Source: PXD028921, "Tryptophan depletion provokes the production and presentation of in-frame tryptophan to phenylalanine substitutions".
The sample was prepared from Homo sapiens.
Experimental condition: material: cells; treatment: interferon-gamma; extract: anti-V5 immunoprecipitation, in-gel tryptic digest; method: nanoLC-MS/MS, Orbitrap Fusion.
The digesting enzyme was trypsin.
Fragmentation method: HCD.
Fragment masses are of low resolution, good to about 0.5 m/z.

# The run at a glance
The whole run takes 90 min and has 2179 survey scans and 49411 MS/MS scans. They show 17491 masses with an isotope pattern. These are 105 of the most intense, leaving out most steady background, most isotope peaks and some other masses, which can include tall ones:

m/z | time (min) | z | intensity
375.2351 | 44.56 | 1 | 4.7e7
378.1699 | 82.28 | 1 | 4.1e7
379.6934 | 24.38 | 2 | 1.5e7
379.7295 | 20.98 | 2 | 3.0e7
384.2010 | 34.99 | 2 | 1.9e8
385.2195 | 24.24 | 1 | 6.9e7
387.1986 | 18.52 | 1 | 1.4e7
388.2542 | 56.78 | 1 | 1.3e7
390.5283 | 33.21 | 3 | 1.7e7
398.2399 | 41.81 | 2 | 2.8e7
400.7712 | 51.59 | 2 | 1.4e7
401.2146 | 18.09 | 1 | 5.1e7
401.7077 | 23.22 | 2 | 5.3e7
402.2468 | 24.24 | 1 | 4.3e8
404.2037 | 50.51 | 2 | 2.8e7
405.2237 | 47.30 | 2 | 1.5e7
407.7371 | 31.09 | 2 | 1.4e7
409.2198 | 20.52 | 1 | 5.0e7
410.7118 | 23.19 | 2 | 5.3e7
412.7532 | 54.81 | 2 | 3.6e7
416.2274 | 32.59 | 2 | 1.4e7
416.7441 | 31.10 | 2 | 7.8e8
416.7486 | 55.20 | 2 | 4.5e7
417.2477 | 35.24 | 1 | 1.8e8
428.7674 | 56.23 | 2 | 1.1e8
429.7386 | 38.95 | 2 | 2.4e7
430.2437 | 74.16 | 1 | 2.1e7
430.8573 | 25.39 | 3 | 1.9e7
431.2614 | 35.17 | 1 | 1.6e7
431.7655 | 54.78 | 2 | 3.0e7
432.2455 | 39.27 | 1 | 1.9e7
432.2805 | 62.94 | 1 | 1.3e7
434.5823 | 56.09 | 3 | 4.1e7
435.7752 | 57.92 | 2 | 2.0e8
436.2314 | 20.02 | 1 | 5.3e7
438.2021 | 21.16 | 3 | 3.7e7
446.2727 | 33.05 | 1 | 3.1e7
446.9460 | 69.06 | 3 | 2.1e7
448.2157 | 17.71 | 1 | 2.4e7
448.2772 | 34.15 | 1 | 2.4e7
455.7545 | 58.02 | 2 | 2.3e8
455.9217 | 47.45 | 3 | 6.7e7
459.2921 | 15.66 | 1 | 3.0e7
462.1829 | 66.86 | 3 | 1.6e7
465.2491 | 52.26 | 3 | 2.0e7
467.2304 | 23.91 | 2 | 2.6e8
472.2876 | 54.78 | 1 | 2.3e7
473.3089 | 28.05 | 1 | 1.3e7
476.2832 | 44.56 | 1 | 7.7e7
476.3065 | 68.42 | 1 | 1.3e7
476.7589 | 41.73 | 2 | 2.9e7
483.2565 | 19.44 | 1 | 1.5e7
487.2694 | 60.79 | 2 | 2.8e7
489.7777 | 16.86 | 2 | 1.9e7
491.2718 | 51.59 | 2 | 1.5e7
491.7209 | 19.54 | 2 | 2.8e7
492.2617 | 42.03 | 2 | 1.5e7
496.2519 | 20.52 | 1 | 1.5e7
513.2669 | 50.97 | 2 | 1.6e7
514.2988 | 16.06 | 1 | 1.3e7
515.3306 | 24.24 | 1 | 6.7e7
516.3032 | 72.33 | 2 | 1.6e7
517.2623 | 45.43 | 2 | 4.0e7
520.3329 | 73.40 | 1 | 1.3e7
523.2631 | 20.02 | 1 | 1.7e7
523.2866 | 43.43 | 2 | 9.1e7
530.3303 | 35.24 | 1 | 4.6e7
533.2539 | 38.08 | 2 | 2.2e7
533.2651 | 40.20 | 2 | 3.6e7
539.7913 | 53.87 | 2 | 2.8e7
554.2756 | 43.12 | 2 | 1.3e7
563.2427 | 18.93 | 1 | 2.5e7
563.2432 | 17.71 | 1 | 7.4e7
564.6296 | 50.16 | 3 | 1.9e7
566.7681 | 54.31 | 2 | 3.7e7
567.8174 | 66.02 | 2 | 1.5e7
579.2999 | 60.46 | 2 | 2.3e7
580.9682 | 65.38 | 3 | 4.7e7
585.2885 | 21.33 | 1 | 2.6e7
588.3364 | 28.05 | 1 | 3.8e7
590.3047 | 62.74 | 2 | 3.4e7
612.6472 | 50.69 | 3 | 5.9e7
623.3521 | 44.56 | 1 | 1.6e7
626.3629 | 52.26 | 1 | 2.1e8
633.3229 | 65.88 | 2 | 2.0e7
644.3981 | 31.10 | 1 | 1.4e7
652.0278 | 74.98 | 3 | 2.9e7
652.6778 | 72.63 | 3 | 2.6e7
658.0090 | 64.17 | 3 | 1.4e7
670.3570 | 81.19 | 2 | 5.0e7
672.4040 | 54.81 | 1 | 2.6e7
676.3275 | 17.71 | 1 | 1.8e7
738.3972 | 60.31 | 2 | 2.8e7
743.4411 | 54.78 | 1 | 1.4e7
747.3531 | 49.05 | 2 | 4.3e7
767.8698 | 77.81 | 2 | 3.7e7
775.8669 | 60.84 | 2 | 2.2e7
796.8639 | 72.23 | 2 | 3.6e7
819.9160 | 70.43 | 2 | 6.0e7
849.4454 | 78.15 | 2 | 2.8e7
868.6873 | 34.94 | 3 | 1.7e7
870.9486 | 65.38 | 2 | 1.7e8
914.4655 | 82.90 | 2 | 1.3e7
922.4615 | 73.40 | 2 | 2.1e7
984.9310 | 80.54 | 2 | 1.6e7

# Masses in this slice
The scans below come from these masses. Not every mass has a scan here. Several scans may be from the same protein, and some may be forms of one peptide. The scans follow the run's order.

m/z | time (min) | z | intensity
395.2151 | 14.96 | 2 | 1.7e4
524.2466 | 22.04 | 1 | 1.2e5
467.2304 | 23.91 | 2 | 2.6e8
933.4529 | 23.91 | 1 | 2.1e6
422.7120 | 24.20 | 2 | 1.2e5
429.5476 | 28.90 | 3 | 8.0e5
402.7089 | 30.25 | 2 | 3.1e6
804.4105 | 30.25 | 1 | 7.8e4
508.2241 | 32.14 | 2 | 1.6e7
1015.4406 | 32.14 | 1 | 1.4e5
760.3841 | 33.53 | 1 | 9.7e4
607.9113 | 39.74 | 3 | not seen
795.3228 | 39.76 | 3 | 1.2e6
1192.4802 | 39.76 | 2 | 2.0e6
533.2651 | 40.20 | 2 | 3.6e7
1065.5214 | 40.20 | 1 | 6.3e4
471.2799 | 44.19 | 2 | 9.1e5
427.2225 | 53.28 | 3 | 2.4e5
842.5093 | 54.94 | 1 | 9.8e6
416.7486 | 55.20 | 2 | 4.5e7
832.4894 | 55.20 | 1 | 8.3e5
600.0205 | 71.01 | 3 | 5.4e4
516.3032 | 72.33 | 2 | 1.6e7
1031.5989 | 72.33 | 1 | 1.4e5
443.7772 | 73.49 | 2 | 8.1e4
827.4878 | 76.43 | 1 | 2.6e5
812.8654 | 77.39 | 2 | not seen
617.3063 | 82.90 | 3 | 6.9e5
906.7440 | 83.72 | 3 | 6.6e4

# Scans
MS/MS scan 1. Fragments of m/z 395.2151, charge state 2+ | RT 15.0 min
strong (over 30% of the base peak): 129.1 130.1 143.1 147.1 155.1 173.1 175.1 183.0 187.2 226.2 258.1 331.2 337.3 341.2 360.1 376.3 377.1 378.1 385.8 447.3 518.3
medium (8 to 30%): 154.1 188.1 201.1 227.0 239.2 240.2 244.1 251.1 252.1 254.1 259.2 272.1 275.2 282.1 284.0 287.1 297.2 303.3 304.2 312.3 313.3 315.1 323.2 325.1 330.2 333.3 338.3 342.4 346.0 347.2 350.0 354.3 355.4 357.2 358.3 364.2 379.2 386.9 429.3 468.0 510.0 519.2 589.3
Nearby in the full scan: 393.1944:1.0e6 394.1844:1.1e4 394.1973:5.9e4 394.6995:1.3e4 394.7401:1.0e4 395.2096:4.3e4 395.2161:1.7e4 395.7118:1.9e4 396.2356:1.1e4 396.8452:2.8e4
Rank 1: SRSQSPK
Confidence: low, 50%
Other possibilities: something else (low, 50%)
Protein: Protein SCAF11 (SCAF11, Q99590), if the peptide is right
Annotation: {"y1-H2O": 129.1, "y1": 147.1, "b2-H2O or y2-H2O": 226.2, "y2 or b2": 244.1, "a3": 303.3, "y3 or b3": 331.2}

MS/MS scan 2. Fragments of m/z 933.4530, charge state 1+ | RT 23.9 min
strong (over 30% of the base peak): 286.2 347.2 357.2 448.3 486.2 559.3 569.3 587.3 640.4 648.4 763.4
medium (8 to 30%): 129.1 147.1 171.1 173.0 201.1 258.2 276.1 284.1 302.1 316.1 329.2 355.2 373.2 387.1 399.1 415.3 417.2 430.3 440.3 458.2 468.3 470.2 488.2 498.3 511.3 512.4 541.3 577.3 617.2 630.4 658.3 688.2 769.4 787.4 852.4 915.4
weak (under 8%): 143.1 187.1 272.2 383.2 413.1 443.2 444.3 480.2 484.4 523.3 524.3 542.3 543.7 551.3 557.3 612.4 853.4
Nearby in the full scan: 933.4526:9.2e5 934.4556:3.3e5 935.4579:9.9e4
Rank 1: AVDAETAEK
Confidence: high, 99%
Protein: Immunoglobulin G-binding protein G (spg, P06654, Streptococcus sp.), a common contaminant
Annotation: {"y1-H2O": 129.1, "y1": 147.1, "b2": 171.1, "a3 or y2-H2O": 258.2, "y2": 276.1, "b3": 286.2, "a4 or y3-H2O": 329.2, "y3": 347.2, "b4": 357.2, "y4-H2O": 430.3, "y4": 448.3, "a5": 458.2, "b5-H2O": 468.3, "b5": 486.2, "a6": 559.3, "b6-H2O": 569.3, "y5": 577.3, "b6": 587.3, "a7 or y6-H2O": 630.4, "b7-H2O": 640.4, "y6": 648.4, "b7": 658.3, "y7": 763.4, "b8-H2O": 769.4, "b8": 787.4, "prec-H2O": 915.4}

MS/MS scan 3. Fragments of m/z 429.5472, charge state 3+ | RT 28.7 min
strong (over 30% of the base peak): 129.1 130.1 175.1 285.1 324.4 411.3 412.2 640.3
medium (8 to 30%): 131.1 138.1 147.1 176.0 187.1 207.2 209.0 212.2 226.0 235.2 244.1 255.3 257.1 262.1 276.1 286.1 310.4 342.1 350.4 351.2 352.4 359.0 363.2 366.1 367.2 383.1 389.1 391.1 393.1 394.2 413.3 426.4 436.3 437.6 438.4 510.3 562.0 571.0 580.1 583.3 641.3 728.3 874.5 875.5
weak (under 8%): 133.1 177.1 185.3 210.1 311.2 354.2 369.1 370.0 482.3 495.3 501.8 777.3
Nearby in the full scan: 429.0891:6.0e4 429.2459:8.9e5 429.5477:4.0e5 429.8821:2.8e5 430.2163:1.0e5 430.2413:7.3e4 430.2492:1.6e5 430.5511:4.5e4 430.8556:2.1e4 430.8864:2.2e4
Rank 1: HFKPHGFSSDK
Confidence: high, 99%
Protein: Cyclic AMP-dependent transcription factor ATF-4 (ATF4, P18848)
Annotation: {"y1-H2O": 129.1, "y1": 147.1, "y3++": 175.1, "b3++": 207.2, "a2": 257.1, "y2": 262.1, "b2": 285.1, "b5++": 324.4, "b7++": 426.4, "y4": 436.3, "a4": 482.3, "y9++": 501.8, "b4": 510.3, "b10-H2O++": 562.0, "b10++": 571.0, "y5": 583.3, "y6": 640.3, "y6 13C": 641.3, "y7": 777.3, "y8": 874.5, "y8 13C": 875.5}

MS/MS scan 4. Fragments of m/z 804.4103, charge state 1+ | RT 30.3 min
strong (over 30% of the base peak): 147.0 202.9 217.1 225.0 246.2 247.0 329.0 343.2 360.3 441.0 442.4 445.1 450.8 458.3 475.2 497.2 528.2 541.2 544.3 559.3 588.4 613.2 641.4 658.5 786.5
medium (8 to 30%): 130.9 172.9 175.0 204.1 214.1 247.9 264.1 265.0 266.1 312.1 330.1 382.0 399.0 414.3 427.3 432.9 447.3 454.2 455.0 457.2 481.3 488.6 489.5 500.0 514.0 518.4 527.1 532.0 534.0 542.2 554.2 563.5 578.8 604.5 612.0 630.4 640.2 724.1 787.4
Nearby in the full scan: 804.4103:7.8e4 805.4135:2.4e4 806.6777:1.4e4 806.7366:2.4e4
Rank 1: SEIDNVK
Confidence: high, 99%
Protein: Keratin, type II cytoskeletal 1 (KRT1, P04264) (or a close relative), a common contaminant
Annotation: {"y1": 147.0, "b2": 217.1, "y2": 246.2, "y3-NH3": 343.2, "y3": 360.3, "b4-H2O": 427.3, "b4": 445.1, "y4-H2O": 457.2, "y4-NH3": 458.3, "y4": 475.2, "b5-H2O": 541.2, "b5": 559.3, "y5": 588.4, "a6": 630.4, "b6-H2O": 640.2, "b6": 658.5, "prec-H2O": 786.5}

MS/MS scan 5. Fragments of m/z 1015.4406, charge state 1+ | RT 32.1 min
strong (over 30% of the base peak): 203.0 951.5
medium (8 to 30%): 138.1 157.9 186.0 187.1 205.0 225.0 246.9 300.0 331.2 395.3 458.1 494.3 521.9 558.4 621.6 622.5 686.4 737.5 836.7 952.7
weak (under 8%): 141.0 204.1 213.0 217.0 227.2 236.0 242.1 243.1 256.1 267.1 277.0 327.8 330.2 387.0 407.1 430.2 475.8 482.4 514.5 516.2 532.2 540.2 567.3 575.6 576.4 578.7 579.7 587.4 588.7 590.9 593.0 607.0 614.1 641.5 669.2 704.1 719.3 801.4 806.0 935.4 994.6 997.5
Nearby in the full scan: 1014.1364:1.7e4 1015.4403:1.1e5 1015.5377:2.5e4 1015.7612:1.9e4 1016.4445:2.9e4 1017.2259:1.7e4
Rank 1: DVDGAYM(ox)TK
Confidence: fairly high, 90%
Protein: Keratin, type II cytoskeletal 1 (KRT1, P04264) (or a close relative), a common contaminant
Annotation: {"a2": 187.1, "y3": 395.3, "y4": 558.4, "y6": 686.4}

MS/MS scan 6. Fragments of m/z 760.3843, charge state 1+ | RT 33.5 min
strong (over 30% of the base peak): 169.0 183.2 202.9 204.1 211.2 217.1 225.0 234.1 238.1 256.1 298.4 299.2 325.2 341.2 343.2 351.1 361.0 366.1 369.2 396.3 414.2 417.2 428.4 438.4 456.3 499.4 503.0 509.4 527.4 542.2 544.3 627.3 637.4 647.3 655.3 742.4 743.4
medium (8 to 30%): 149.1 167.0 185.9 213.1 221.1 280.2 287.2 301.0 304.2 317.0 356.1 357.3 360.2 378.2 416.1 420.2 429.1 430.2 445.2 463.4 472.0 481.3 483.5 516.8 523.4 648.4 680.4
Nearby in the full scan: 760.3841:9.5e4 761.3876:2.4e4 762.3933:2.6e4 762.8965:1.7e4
Rank 1: LPSASAQS
Confidence: high, 99%
Protein: Large ribosomal subunit protein uL2m (MRPL2, Q5T653)
Annotation: {"b2": 211.2, "y2-NH3": 217.1, "y2": 234.1, "y3-H2O": 287.2, "a4": 341.2, "b4-H2O": 351.1, "b4": 369.2, "b5-H2O": 438.4, "y5-H2O": 445.2, "b5": 456.3, "a6": 499.4, "b6-H2O": 509.4, "b6": 527.4, "a7": 627.3, "b7-H2O": 637.4, "y7": 647.3, "y7 13C": 648.4, "b7": 655.3, "prec-H2O": 742.4}

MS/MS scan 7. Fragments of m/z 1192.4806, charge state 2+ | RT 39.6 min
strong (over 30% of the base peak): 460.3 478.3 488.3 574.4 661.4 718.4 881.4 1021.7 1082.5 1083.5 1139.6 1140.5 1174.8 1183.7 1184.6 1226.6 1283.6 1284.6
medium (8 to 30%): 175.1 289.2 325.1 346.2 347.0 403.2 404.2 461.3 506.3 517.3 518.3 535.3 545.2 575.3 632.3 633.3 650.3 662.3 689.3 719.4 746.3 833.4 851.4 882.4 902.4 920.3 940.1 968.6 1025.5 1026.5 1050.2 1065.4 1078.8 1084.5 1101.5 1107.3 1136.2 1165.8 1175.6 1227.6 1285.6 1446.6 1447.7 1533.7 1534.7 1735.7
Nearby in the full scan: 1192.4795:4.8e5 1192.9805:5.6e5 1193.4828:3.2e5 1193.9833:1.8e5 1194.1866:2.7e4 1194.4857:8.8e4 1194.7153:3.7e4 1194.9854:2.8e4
Rank 1: GGGGGGYGSGGSSYGSGGGSYGSGGGGGGGR
Confidence: high, 99%
Protein: Keratin, type II cytoskeletal 1 (KRT1, P04264) (or a close relative), a common contaminant
Annotation: {"y1": 175.1, "y3": 289.2, "b6-H2O": 325.1, "y4": 346.2, "y5": 403.2, "y6": 460.3, "y6 13C": 461.3, "a7": 478.3, "b7-H2O": 488.3, "b7": 506.3, "y7": 517.3, "y7 13C": 518.3, "a8": 535.3, "b8-H2O": 545.2, "y8": 574.4, "y8 13C": 575.3, "b9-H2O": 632.3, "b9-H2O 13C": 633.3, "b9": 650.3, "y9": 661.4, "y9 13C": 662.3, "b10-H2O": 689.3, "y10": 718.4, "y10 13C": 719.4, "b11-H2O": 746.3, "b12-H2O": 833.4, "b12": 851.4, "y11": 881.4, "y11 13C": 882.4, "y23-H2O++": 902.4, "b13-H2O": 920.3, "y24++": 940.1, "y12": 968.6, "y25++": 1021.7, "y13": 1025.5, "y13 13C": 1026.5, "y26++": 1050.2, "y14-NH3": 1065.4, "y27++": 1078.8, "y14": 1082.5, "b14-H2O": 1083.5, "b14-H2O 13C": 1084.5, "b14": 1101.5, "y28++": 1107.3, "y15": 1139.6, "y15 13C": 1140.5, "prec-H2O++": 1183.7, "y16": 1226.6, "y17": 1283.6, "y17 13C": 1284.6, "y18": 1446.6, "y18 13C": 1447.7, "y19": 1533.7, "y19 13C": 1534.7}

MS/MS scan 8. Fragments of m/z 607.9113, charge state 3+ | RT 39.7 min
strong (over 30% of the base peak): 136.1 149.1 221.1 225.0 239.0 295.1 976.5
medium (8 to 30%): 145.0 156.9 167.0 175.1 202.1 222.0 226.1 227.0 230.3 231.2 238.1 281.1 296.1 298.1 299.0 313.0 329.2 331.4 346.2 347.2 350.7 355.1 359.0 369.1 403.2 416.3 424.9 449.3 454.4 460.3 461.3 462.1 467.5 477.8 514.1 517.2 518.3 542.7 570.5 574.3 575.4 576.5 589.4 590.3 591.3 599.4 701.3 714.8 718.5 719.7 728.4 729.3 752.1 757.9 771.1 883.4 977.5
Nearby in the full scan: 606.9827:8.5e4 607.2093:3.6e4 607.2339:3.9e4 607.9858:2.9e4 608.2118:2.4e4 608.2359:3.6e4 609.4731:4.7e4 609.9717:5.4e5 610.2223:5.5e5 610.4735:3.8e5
Relative to scan 7, this peptide measures about 562.23 Da lighter. The peaks in common include scan 7's y1, y4, y5, y6, y7, y8 and y10.
Rank 1: SGGSSYGSGGGSYGSGGGGGGGR
Confidence: fairly high, 90%
Protein: Keratin, type II cytoskeletal 1 (KRT1, P04264) (or a close relative), a common contaminant
Annotation: {"Y immonium": 136.1, "y1": 175.1, "b3": 202.1, "y4-NH3": 329.2, "y4": 346.2, "y5": 403.2, "y6": 460.3, "y7": 517.2, "y15++": 570.5, "y8": 574.3, "y10-NH3 or b18-H2O++": 701.3, "y10": 718.5}

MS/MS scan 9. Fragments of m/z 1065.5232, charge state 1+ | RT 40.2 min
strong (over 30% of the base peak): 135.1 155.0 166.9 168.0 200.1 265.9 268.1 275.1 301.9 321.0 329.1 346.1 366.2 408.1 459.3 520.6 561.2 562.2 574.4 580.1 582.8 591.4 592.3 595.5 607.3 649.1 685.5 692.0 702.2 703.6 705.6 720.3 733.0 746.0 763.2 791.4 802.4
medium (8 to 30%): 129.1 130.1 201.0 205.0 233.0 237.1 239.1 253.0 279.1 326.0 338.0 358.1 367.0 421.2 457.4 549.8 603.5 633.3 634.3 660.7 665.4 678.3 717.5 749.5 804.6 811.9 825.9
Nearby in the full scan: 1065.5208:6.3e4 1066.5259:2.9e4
Rank 1: AQYEDIAQK
Confidence: high, 99%
Protein: Keratin, type II cytoskeletal 1 (KRT1, P04264) (or a close relative), a common contaminant
Annotation: {"y1-H2O": 129.1, "y1-NH3": 130.1, "b2": 200.1, "y2": 275.1, "y3": 346.1, "y4": 459.3, "y5": 574.4, "b5": 607.3, "b6-H2O": 702.2, "y6": 703.6, "b6": 720.3, "b7": 791.4}

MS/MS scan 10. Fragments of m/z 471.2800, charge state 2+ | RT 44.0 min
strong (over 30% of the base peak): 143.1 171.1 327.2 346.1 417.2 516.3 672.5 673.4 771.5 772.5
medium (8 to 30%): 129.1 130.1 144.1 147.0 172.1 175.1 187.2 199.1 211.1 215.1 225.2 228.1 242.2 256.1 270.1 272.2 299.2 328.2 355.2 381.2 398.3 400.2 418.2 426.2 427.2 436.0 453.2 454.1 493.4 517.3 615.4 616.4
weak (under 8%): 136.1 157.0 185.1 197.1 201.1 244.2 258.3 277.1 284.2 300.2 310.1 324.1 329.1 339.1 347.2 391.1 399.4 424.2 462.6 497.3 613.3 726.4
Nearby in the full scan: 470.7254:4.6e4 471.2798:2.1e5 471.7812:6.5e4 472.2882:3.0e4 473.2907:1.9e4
Rank 1: AVVGVVAGGGR
Confidence: high, 99%
Protein: Large ribosomal subunit protein uL2 (RPL8, P62917)
Annotation: {"a2": 143.1, "y1-H2O": 157.0, "b2": 171.1, "y1": 175.1, "y2-NH3": 215.1, "a3": 242.2, "b3": 270.1, "y3-NH3": 272.2, "a4": 299.2, "b4-NH3": 310.1, "b4": 327.2, "y4": 346.1, "a5": 398.3, "y5-NH3": 400.2, "y5": 417.2, "y5 13C": 418.2, "b5": 426.2, "y10++": 436.0, "a6": 497.3, "y6": 516.3, "y6 13C": 517.3, "y7": 615.4, "y7 13C": 616.4, "y8": 672.5, "y8 13C": 673.4, "y9": 771.5, "y9 13C": 772.5}

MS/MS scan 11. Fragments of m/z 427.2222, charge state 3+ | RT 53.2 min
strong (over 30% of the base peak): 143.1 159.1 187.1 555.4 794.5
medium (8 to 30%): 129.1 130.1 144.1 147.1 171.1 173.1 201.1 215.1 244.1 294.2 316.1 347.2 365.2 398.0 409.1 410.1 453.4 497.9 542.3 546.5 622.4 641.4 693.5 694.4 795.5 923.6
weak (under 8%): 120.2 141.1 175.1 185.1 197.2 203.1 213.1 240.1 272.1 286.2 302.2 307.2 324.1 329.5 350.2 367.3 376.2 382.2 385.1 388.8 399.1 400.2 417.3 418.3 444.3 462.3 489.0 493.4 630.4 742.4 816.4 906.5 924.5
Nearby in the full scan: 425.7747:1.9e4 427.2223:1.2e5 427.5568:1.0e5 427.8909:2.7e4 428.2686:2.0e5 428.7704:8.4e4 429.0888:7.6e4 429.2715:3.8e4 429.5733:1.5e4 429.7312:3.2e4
Relative to scan 2, this peptide measures about 346.20 Da heavier. Shared peaks include scan 2's b2, b3 and y1. Moved by the same mass: that scan's y2 to 622.4 (y5 here), y3 to 693.5 (y6 here), y4 to 794.5 (y7 here), y5 to 923.6 (y8 here).
Rank 1: AVDAETAEKAFK
Confidence: high, 99%
Protein: Immunoglobulin G-binding protein G (spg, P06654, Streptococcus sp.), a common contaminant
Annotation: {"F immonium": 120.2, "y1-H2O": 129.1, "y1-NH3": 130.1, "a2": 143.1, "y1": 147.1, "b2": 171.1, "b3": 286.2, "y2": 294.2, "y6++ or y3-H2O": 347.2, "y3": 365.2, "y7-H2O++": 388.8, "y7++": 398.0, "y8-H2O++": 453.4, "y8++": 462.3, "y4": 493.4, "y9++": 497.9, "y10-H2O++": 546.5, "y10++": 555.4, "y5": 622.4, "y6": 693.5, "y6 13C": 694.4, "y7": 794.5, "y7 13C": 795.5, "y8": 923.6, "y8 13C": 924.5}

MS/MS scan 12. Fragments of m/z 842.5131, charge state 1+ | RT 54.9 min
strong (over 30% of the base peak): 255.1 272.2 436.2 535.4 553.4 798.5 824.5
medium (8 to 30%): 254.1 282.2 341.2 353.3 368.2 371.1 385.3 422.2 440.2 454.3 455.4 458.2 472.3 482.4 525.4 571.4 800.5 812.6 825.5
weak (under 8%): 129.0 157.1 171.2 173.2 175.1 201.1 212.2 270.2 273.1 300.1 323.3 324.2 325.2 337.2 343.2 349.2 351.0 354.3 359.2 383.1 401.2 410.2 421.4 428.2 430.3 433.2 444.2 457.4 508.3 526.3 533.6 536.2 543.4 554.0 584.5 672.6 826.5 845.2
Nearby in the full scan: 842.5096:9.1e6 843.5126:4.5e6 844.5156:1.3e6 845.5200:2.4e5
Rank 1: VATVSLPR
Confidence: high, 98%
Protein: Trypsin (P00761, Sus scrofa), a common contaminant
Annotation: {"y2-H2O": 254.1, "y2-NH3 or b3-NH3": 255.1, "y2 or b3": 272.2, "b4-H2O": 353.3, "b4-H2O 13C": 354.3, "y3-NH3": 368.2, "b4": 371.1, "y3": 385.3, "b5-H2O": 440.2, "y4-H2O": 454.3, "y4-H2O 13C": 455.4, "b5": 458.2, "y4": 472.3, "b6-H2O": 553.4, "b6 or y5": 571.4, "prec-H2O": 824.5}

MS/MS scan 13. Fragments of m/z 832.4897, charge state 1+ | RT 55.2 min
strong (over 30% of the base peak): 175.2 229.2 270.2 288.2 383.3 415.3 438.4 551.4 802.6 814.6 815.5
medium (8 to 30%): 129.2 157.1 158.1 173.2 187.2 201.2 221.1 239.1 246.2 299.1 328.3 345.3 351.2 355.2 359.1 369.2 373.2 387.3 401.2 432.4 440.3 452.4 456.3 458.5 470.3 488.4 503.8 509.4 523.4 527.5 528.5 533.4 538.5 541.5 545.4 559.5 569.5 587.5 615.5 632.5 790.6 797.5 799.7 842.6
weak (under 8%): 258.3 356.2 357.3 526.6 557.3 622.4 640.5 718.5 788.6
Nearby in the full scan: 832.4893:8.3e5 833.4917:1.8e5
Rank 1: SISISVAR
Confidence: high, 99%
Protein: Keratin, type II cytoskeletal 1 (KRT1, P04264) (or a close relative), a common contaminant
Annotation: {"y1-H2O": 157.1, "y1-NH3": 158.1, "a2": 173.2, "y1": 175.2, "b2": 201.2, "y2-NH3": 229.2, "y2": 246.2, "b3-H2O": 270.2, "b3": 288.2, "y3-NH3": 328.3, "y3": 345.3, "b4-H2O": 383.3, "b4": 401.2, "y4-NH3": 415.3, "y4": 432.4, "b5-H2O": 470.3, "b5": 488.4, "y5": 545.4, "b6-H2O": 569.5, "b6": 587.5, "y6-NH3": 615.5, "y6": 632.5, "b7-H2O": 640.5, "prec-H2O": 814.6}

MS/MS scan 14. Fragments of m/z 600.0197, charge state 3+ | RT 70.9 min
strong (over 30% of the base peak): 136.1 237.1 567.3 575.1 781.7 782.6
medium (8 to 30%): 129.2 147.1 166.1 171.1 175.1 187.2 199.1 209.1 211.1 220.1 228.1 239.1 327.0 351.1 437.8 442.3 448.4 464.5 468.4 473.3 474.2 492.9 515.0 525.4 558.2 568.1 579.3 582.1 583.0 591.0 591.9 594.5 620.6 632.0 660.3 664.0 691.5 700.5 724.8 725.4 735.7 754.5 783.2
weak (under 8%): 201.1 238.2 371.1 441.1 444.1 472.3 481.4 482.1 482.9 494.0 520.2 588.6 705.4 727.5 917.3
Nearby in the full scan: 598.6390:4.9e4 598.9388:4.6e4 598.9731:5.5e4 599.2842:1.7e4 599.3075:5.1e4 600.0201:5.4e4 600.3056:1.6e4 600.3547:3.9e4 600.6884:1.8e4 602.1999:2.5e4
Rank 1: no confident match

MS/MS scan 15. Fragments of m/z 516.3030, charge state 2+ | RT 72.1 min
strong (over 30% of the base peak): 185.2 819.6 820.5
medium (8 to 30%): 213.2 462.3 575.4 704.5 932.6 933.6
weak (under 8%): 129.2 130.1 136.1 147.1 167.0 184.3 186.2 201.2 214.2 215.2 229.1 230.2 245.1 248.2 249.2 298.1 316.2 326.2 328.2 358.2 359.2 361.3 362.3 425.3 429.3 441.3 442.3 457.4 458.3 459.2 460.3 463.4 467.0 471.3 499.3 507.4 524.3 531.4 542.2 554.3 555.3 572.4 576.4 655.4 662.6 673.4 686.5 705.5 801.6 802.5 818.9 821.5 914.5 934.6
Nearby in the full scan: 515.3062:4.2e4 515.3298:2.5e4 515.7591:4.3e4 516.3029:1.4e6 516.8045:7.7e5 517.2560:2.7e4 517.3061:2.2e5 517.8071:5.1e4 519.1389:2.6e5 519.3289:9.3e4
Rank 1: VLDELTLTK
Confidence: high, 99%
Protein: Keratin, type I cytoskeletal 10 (KRT10, P13645) (or a close relative), a common contaminant
Annotation: {"y1": 147.1, "a2": 185.2, "b2": 213.2, "y2": 248.2, "b3": 328.2, "y3": 361.3, "y3 13C": 362.3, "b4": 457.4, "y4": 462.3, "y4 13C": 463.4, "y8++": 467.0, "y5": 575.4, "y5 13C": 576.4, "y6": 704.5, "y6 13C": 705.5, "y7-H2O": 801.6, "y7": 819.6, "y7 13C": 820.5, "y8": 932.6, "y8 13C": 933.6}

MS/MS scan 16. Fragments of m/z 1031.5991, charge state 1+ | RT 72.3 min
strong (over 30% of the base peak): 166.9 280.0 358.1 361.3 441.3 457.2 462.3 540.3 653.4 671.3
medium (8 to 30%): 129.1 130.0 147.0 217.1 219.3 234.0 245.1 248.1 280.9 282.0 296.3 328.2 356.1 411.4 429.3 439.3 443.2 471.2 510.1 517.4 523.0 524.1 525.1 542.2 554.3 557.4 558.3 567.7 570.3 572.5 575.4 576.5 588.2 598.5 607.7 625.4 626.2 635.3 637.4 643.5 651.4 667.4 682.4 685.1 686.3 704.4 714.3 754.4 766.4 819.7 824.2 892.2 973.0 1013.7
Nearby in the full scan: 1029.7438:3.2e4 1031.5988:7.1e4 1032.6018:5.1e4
Same neutral mass as scan 15, at another charge and at about the same time. Shared peaks include scan 15's b3, b4, y2, y3, y4, y5 and y6.
Rank 1: VLDELTLTK
Confidence: high, 99%
Protein: Keratin, type I cytoskeletal 10 (KRT10, P13645) (or a close relative), a common contaminant
Annotation: {"y1-H2O": 129.1, "y1-NH3": 130.0, "y2": 248.1, "b3": 328.2, "y3": 361.3, "a4": 429.3, "b4": 457.2, "y4": 462.3, "b5": 570.3, "y5": 575.4, "y5 13C": 576.5, "b6-H2O": 653.4, "b6": 671.3, "y6": 704.4, "b7-H2O": 766.4}

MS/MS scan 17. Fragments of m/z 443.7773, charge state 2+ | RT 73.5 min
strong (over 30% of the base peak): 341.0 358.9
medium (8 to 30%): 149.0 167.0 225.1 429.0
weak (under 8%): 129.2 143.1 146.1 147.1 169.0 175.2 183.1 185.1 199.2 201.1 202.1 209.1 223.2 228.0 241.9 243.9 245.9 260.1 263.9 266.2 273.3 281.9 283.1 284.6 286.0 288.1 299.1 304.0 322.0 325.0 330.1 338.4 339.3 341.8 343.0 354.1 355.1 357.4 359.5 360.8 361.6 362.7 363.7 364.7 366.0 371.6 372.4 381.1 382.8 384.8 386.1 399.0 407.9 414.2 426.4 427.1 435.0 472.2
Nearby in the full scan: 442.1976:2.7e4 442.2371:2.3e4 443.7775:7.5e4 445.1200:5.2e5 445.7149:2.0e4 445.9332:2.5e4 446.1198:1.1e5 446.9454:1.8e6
Rank 1: no reliable match

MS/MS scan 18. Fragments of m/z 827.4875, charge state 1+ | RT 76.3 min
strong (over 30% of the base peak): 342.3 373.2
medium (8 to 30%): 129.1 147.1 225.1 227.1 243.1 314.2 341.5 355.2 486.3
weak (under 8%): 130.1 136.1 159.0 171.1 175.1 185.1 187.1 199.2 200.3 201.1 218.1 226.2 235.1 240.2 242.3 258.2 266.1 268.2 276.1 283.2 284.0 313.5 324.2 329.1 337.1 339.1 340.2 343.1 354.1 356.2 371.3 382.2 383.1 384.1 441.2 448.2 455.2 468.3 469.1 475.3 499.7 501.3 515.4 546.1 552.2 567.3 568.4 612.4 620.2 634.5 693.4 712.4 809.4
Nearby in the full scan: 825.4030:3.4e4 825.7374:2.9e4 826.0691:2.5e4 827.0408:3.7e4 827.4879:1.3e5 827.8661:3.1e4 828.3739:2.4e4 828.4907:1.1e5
Rank 1: (ac)-SLVIPEK
Confidence: high, 99%
Protein: Small ribosomal subunit protein uS13 (RPS18, P62269)
Annotation: {"y1-H2O": 129.1, "y1": 147.1, "b2-H2O": 225.1, "b2": 243.1, "a3": 314.2, "b3": 342.3, "y3-H2O": 355.2, "y3-H2O 13C": 356.2, "y3": 373.2, "y4": 486.3}

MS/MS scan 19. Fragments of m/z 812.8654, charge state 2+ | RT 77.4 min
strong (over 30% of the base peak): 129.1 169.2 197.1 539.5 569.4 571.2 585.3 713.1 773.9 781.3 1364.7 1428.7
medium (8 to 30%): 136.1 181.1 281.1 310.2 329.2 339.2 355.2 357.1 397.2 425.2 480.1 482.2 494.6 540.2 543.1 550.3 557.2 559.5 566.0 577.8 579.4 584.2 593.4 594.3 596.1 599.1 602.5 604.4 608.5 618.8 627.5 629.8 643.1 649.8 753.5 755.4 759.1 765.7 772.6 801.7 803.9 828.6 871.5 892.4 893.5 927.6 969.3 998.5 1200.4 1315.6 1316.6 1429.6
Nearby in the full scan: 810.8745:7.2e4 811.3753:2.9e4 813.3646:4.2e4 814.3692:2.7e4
Rank 1: PVLDSDGSYFM(ox)YSK
Confidence: medium, 75%
Other possibilities: something else (very low, 25%)
Annotation: {"y1-H2O": 129.1, "Y immonium": 136.1, "a2": 169.2, "b2": 197.1, "b3": 310.2, "y3": 397.2, "b4": 425.2, "y9++": 557.2, "b6": 627.5, "b8-H2O": 753.5, "prec-H2O++": 803.9, "y8": 998.5, "y10": 1200.4, "y11": 1315.6, "y11 13C": 1316.6, "y12": 1428.7, "y12 13C": 1429.6}

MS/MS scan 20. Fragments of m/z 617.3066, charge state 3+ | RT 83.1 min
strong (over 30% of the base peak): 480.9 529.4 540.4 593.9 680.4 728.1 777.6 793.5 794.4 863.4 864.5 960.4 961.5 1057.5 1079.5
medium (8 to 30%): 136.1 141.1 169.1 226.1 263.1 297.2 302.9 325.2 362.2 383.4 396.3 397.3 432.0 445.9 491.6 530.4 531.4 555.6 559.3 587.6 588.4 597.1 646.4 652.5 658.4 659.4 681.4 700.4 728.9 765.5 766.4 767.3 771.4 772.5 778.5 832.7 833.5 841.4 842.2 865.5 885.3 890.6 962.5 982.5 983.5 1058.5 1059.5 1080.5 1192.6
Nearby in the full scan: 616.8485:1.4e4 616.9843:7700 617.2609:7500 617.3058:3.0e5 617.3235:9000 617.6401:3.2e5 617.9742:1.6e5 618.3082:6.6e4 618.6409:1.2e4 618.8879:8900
Rank 1: no confident match

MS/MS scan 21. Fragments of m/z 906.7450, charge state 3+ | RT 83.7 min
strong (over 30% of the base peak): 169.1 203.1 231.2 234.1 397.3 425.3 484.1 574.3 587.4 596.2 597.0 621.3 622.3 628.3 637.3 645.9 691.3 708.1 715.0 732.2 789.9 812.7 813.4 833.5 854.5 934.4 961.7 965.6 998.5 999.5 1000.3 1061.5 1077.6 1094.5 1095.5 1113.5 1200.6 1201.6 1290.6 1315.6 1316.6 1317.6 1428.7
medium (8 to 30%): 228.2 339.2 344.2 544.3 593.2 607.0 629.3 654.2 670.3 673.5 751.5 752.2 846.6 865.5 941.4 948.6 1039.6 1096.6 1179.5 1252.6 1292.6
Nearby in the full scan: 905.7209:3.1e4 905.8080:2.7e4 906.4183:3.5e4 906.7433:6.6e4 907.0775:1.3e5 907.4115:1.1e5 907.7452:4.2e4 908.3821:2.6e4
Rank 1: TELN(deam)YKNTEPVLDSDGSYFM(ox)YSK
Confidence: medium, 70%
Other possibilities: TELNYKN(deam)TEPVLDSDGSYFM(ox)YSK (very low, 25%)
Positional isomers that this scan does not fully resolve.
Annotation, assuming the first: {"a2": 203.1, "b2": 231.2, "y2": 234.1, "b3": 344.2, "y3": 397.3, "y4": 544.3, "b10++": 596.2, "b11++": 645.9, "y5": 691.3, "y12++": 715.0, "y6": 854.5, "y7": 941.4, "b8-NH3": 948.6, "b8": 965.6, "y8": 998.5, "y8 13C": 999.5, "b9-NH3": 1077.6, "b9": 1094.5, "y9": 1113.5, "y10": 1200.6, "y10 13C": 1201.6, "b11": 1290.6, "y11": 1315.6, "y11 13C": 1316.6, "y12": 1428.7}

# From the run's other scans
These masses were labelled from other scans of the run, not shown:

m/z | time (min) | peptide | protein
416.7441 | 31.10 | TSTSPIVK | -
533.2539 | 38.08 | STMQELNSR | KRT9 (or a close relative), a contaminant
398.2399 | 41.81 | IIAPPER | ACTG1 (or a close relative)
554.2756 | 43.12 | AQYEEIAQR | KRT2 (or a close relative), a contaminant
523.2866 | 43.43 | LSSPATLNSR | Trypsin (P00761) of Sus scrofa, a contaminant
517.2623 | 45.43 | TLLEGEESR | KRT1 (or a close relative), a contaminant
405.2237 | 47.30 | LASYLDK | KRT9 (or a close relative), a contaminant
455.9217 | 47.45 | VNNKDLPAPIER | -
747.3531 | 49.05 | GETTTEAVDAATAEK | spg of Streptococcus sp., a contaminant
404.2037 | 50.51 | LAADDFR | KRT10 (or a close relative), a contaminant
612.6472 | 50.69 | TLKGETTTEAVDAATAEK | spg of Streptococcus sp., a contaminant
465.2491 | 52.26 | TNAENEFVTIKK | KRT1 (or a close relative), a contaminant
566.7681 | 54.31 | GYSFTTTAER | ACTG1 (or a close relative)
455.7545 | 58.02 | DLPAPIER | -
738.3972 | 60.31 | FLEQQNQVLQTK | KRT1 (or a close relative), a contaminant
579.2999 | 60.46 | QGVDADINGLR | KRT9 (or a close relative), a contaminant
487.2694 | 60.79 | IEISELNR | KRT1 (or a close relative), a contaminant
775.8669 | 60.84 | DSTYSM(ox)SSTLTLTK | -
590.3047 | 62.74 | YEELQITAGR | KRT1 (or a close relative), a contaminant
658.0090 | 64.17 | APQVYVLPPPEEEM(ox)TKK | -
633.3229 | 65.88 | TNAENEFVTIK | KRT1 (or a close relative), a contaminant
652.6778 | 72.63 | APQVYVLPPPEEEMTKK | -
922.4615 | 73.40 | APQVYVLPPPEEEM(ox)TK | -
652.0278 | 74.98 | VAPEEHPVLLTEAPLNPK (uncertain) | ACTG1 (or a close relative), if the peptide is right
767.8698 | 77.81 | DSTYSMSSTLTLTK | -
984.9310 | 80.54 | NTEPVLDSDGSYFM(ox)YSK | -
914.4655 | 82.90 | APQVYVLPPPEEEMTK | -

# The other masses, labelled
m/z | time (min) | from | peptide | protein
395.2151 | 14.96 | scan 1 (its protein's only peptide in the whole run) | SRSQSPK (only a guess) | SCAF11, if the peptide is right (rests on one peptide)
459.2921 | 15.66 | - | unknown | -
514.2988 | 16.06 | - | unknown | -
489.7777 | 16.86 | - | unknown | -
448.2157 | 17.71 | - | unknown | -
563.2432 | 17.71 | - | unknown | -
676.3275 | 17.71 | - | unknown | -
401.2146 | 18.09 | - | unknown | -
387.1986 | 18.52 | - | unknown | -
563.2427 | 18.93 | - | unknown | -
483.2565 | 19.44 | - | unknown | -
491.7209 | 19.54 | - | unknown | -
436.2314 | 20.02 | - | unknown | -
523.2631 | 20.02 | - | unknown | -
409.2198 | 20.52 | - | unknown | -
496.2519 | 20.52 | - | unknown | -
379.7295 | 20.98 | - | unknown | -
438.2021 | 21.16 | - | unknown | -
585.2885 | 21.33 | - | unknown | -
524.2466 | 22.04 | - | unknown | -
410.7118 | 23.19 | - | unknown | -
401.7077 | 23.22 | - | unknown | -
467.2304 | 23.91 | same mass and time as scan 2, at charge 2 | AVDAETAEK | spg of Streptococcus sp., a contaminant
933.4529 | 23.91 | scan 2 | AVDAETAEK | spg of Streptococcus sp., a contaminant
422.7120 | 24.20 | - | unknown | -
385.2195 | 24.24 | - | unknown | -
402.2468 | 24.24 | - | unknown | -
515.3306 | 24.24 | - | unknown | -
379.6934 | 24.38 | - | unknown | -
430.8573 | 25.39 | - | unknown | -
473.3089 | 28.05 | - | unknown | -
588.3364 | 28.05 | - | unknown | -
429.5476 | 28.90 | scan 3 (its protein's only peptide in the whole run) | HFKPHGFSSDK | ATF4 (rests on one peptide)
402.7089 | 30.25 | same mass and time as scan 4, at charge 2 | SEIDNVK | KRT1 (or a close relative), a contaminant
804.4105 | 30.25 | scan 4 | SEIDNVK | KRT1 (or a close relative), a contaminant
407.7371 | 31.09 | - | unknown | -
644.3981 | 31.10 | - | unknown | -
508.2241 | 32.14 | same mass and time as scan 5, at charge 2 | DVDGAYM(ox)TK | KRT1 (or a close relative), a contaminant
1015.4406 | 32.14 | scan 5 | DVDGAYM(ox)TK | KRT1 (or a close relative), a contaminant
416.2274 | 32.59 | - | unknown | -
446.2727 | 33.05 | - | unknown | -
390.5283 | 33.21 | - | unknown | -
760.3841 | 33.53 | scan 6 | LPSASAQS | MRPL2
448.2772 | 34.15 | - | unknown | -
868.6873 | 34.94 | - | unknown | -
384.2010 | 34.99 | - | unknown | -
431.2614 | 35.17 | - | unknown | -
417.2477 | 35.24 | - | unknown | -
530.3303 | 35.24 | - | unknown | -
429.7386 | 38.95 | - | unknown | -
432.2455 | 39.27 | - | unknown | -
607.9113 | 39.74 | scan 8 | SGGSSYGSGGGSYGSGGGGGGGR | KRT1 (or a close relative), a contaminant
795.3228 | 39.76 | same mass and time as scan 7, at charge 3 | GGGGGGYGSGGSSYGSGGGSYGSGGGGGGGR | KRT1 (or a close relative), a contaminant
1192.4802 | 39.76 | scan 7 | GGGGGGYGSGGSSYGSGGGSYGSGGGGGGGR | KRT1 (or a close relative), a contaminant
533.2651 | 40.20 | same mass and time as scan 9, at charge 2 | AQYEDIAQK | KRT1 (or a close relative), a contaminant
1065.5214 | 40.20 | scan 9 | AQYEDIAQK | KRT1 (or a close relative), a contaminant
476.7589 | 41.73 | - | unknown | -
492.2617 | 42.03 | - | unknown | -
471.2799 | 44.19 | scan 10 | AVVGVVAGGGR | RPL8
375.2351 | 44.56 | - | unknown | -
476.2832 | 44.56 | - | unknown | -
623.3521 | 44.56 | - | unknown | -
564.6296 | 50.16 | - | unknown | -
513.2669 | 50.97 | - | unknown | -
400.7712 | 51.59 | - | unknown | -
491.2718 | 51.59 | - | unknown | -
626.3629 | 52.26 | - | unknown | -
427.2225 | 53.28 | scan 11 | AVDAETAEKAFK | spg of Streptococcus sp., a contaminant
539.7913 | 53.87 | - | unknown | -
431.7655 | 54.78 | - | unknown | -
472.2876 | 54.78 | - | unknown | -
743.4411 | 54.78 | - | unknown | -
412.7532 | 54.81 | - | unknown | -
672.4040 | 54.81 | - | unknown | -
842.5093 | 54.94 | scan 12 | VATVSLPR | Trypsin (P00761) of Sus scrofa, a contaminant
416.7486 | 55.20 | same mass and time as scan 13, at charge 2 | SISISVAR | KRT1 (or a close relative), a contaminant
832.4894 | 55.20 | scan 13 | SISISVAR | KRT1 (or a close relative), a contaminant
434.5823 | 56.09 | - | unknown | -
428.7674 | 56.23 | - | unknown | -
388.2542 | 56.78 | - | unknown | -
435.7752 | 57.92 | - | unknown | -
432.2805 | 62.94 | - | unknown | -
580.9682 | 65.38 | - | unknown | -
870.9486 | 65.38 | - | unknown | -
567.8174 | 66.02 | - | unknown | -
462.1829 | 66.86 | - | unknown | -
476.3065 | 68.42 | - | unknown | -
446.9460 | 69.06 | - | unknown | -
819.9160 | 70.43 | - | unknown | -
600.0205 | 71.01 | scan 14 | unknown | -
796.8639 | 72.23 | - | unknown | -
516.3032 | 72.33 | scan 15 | VLDELTLTK | KRT10 (or a close relative), a contaminant
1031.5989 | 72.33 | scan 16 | VLDELTLTK | KRT10 (or a close relative), a contaminant
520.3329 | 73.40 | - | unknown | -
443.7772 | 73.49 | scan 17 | unknown | -
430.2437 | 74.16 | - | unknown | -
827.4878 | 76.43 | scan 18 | (ac)-SLVIPEK | RPS18
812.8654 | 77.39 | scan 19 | PVLDSDGSYFM(ox)YSK (uncertain) | -
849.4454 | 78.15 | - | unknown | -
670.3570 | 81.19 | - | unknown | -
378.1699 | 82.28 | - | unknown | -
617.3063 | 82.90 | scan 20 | unknown | -
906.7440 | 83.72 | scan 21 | TELN(deam)YKNTEPVLDSDGSYFM(ox)YSK (site uncertain) | -

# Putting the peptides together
- Scans 2 and 11: 2 peptides of Immunoglobulin G-binding protein G (spg, P06654, Streptococcus sp.), a common contaminant. These scans cover residues 316-327 of its 448 residues.
- Scans 4, 5, 7, 8, 9 and 13: 6 peptides of Keratin, type II cytoskeletal 1 (KRT1, P04264), a common contaminant. These scans cover residues 75-82, 290-298, 356-364, 410-416 and 519-549 of its 644 residues.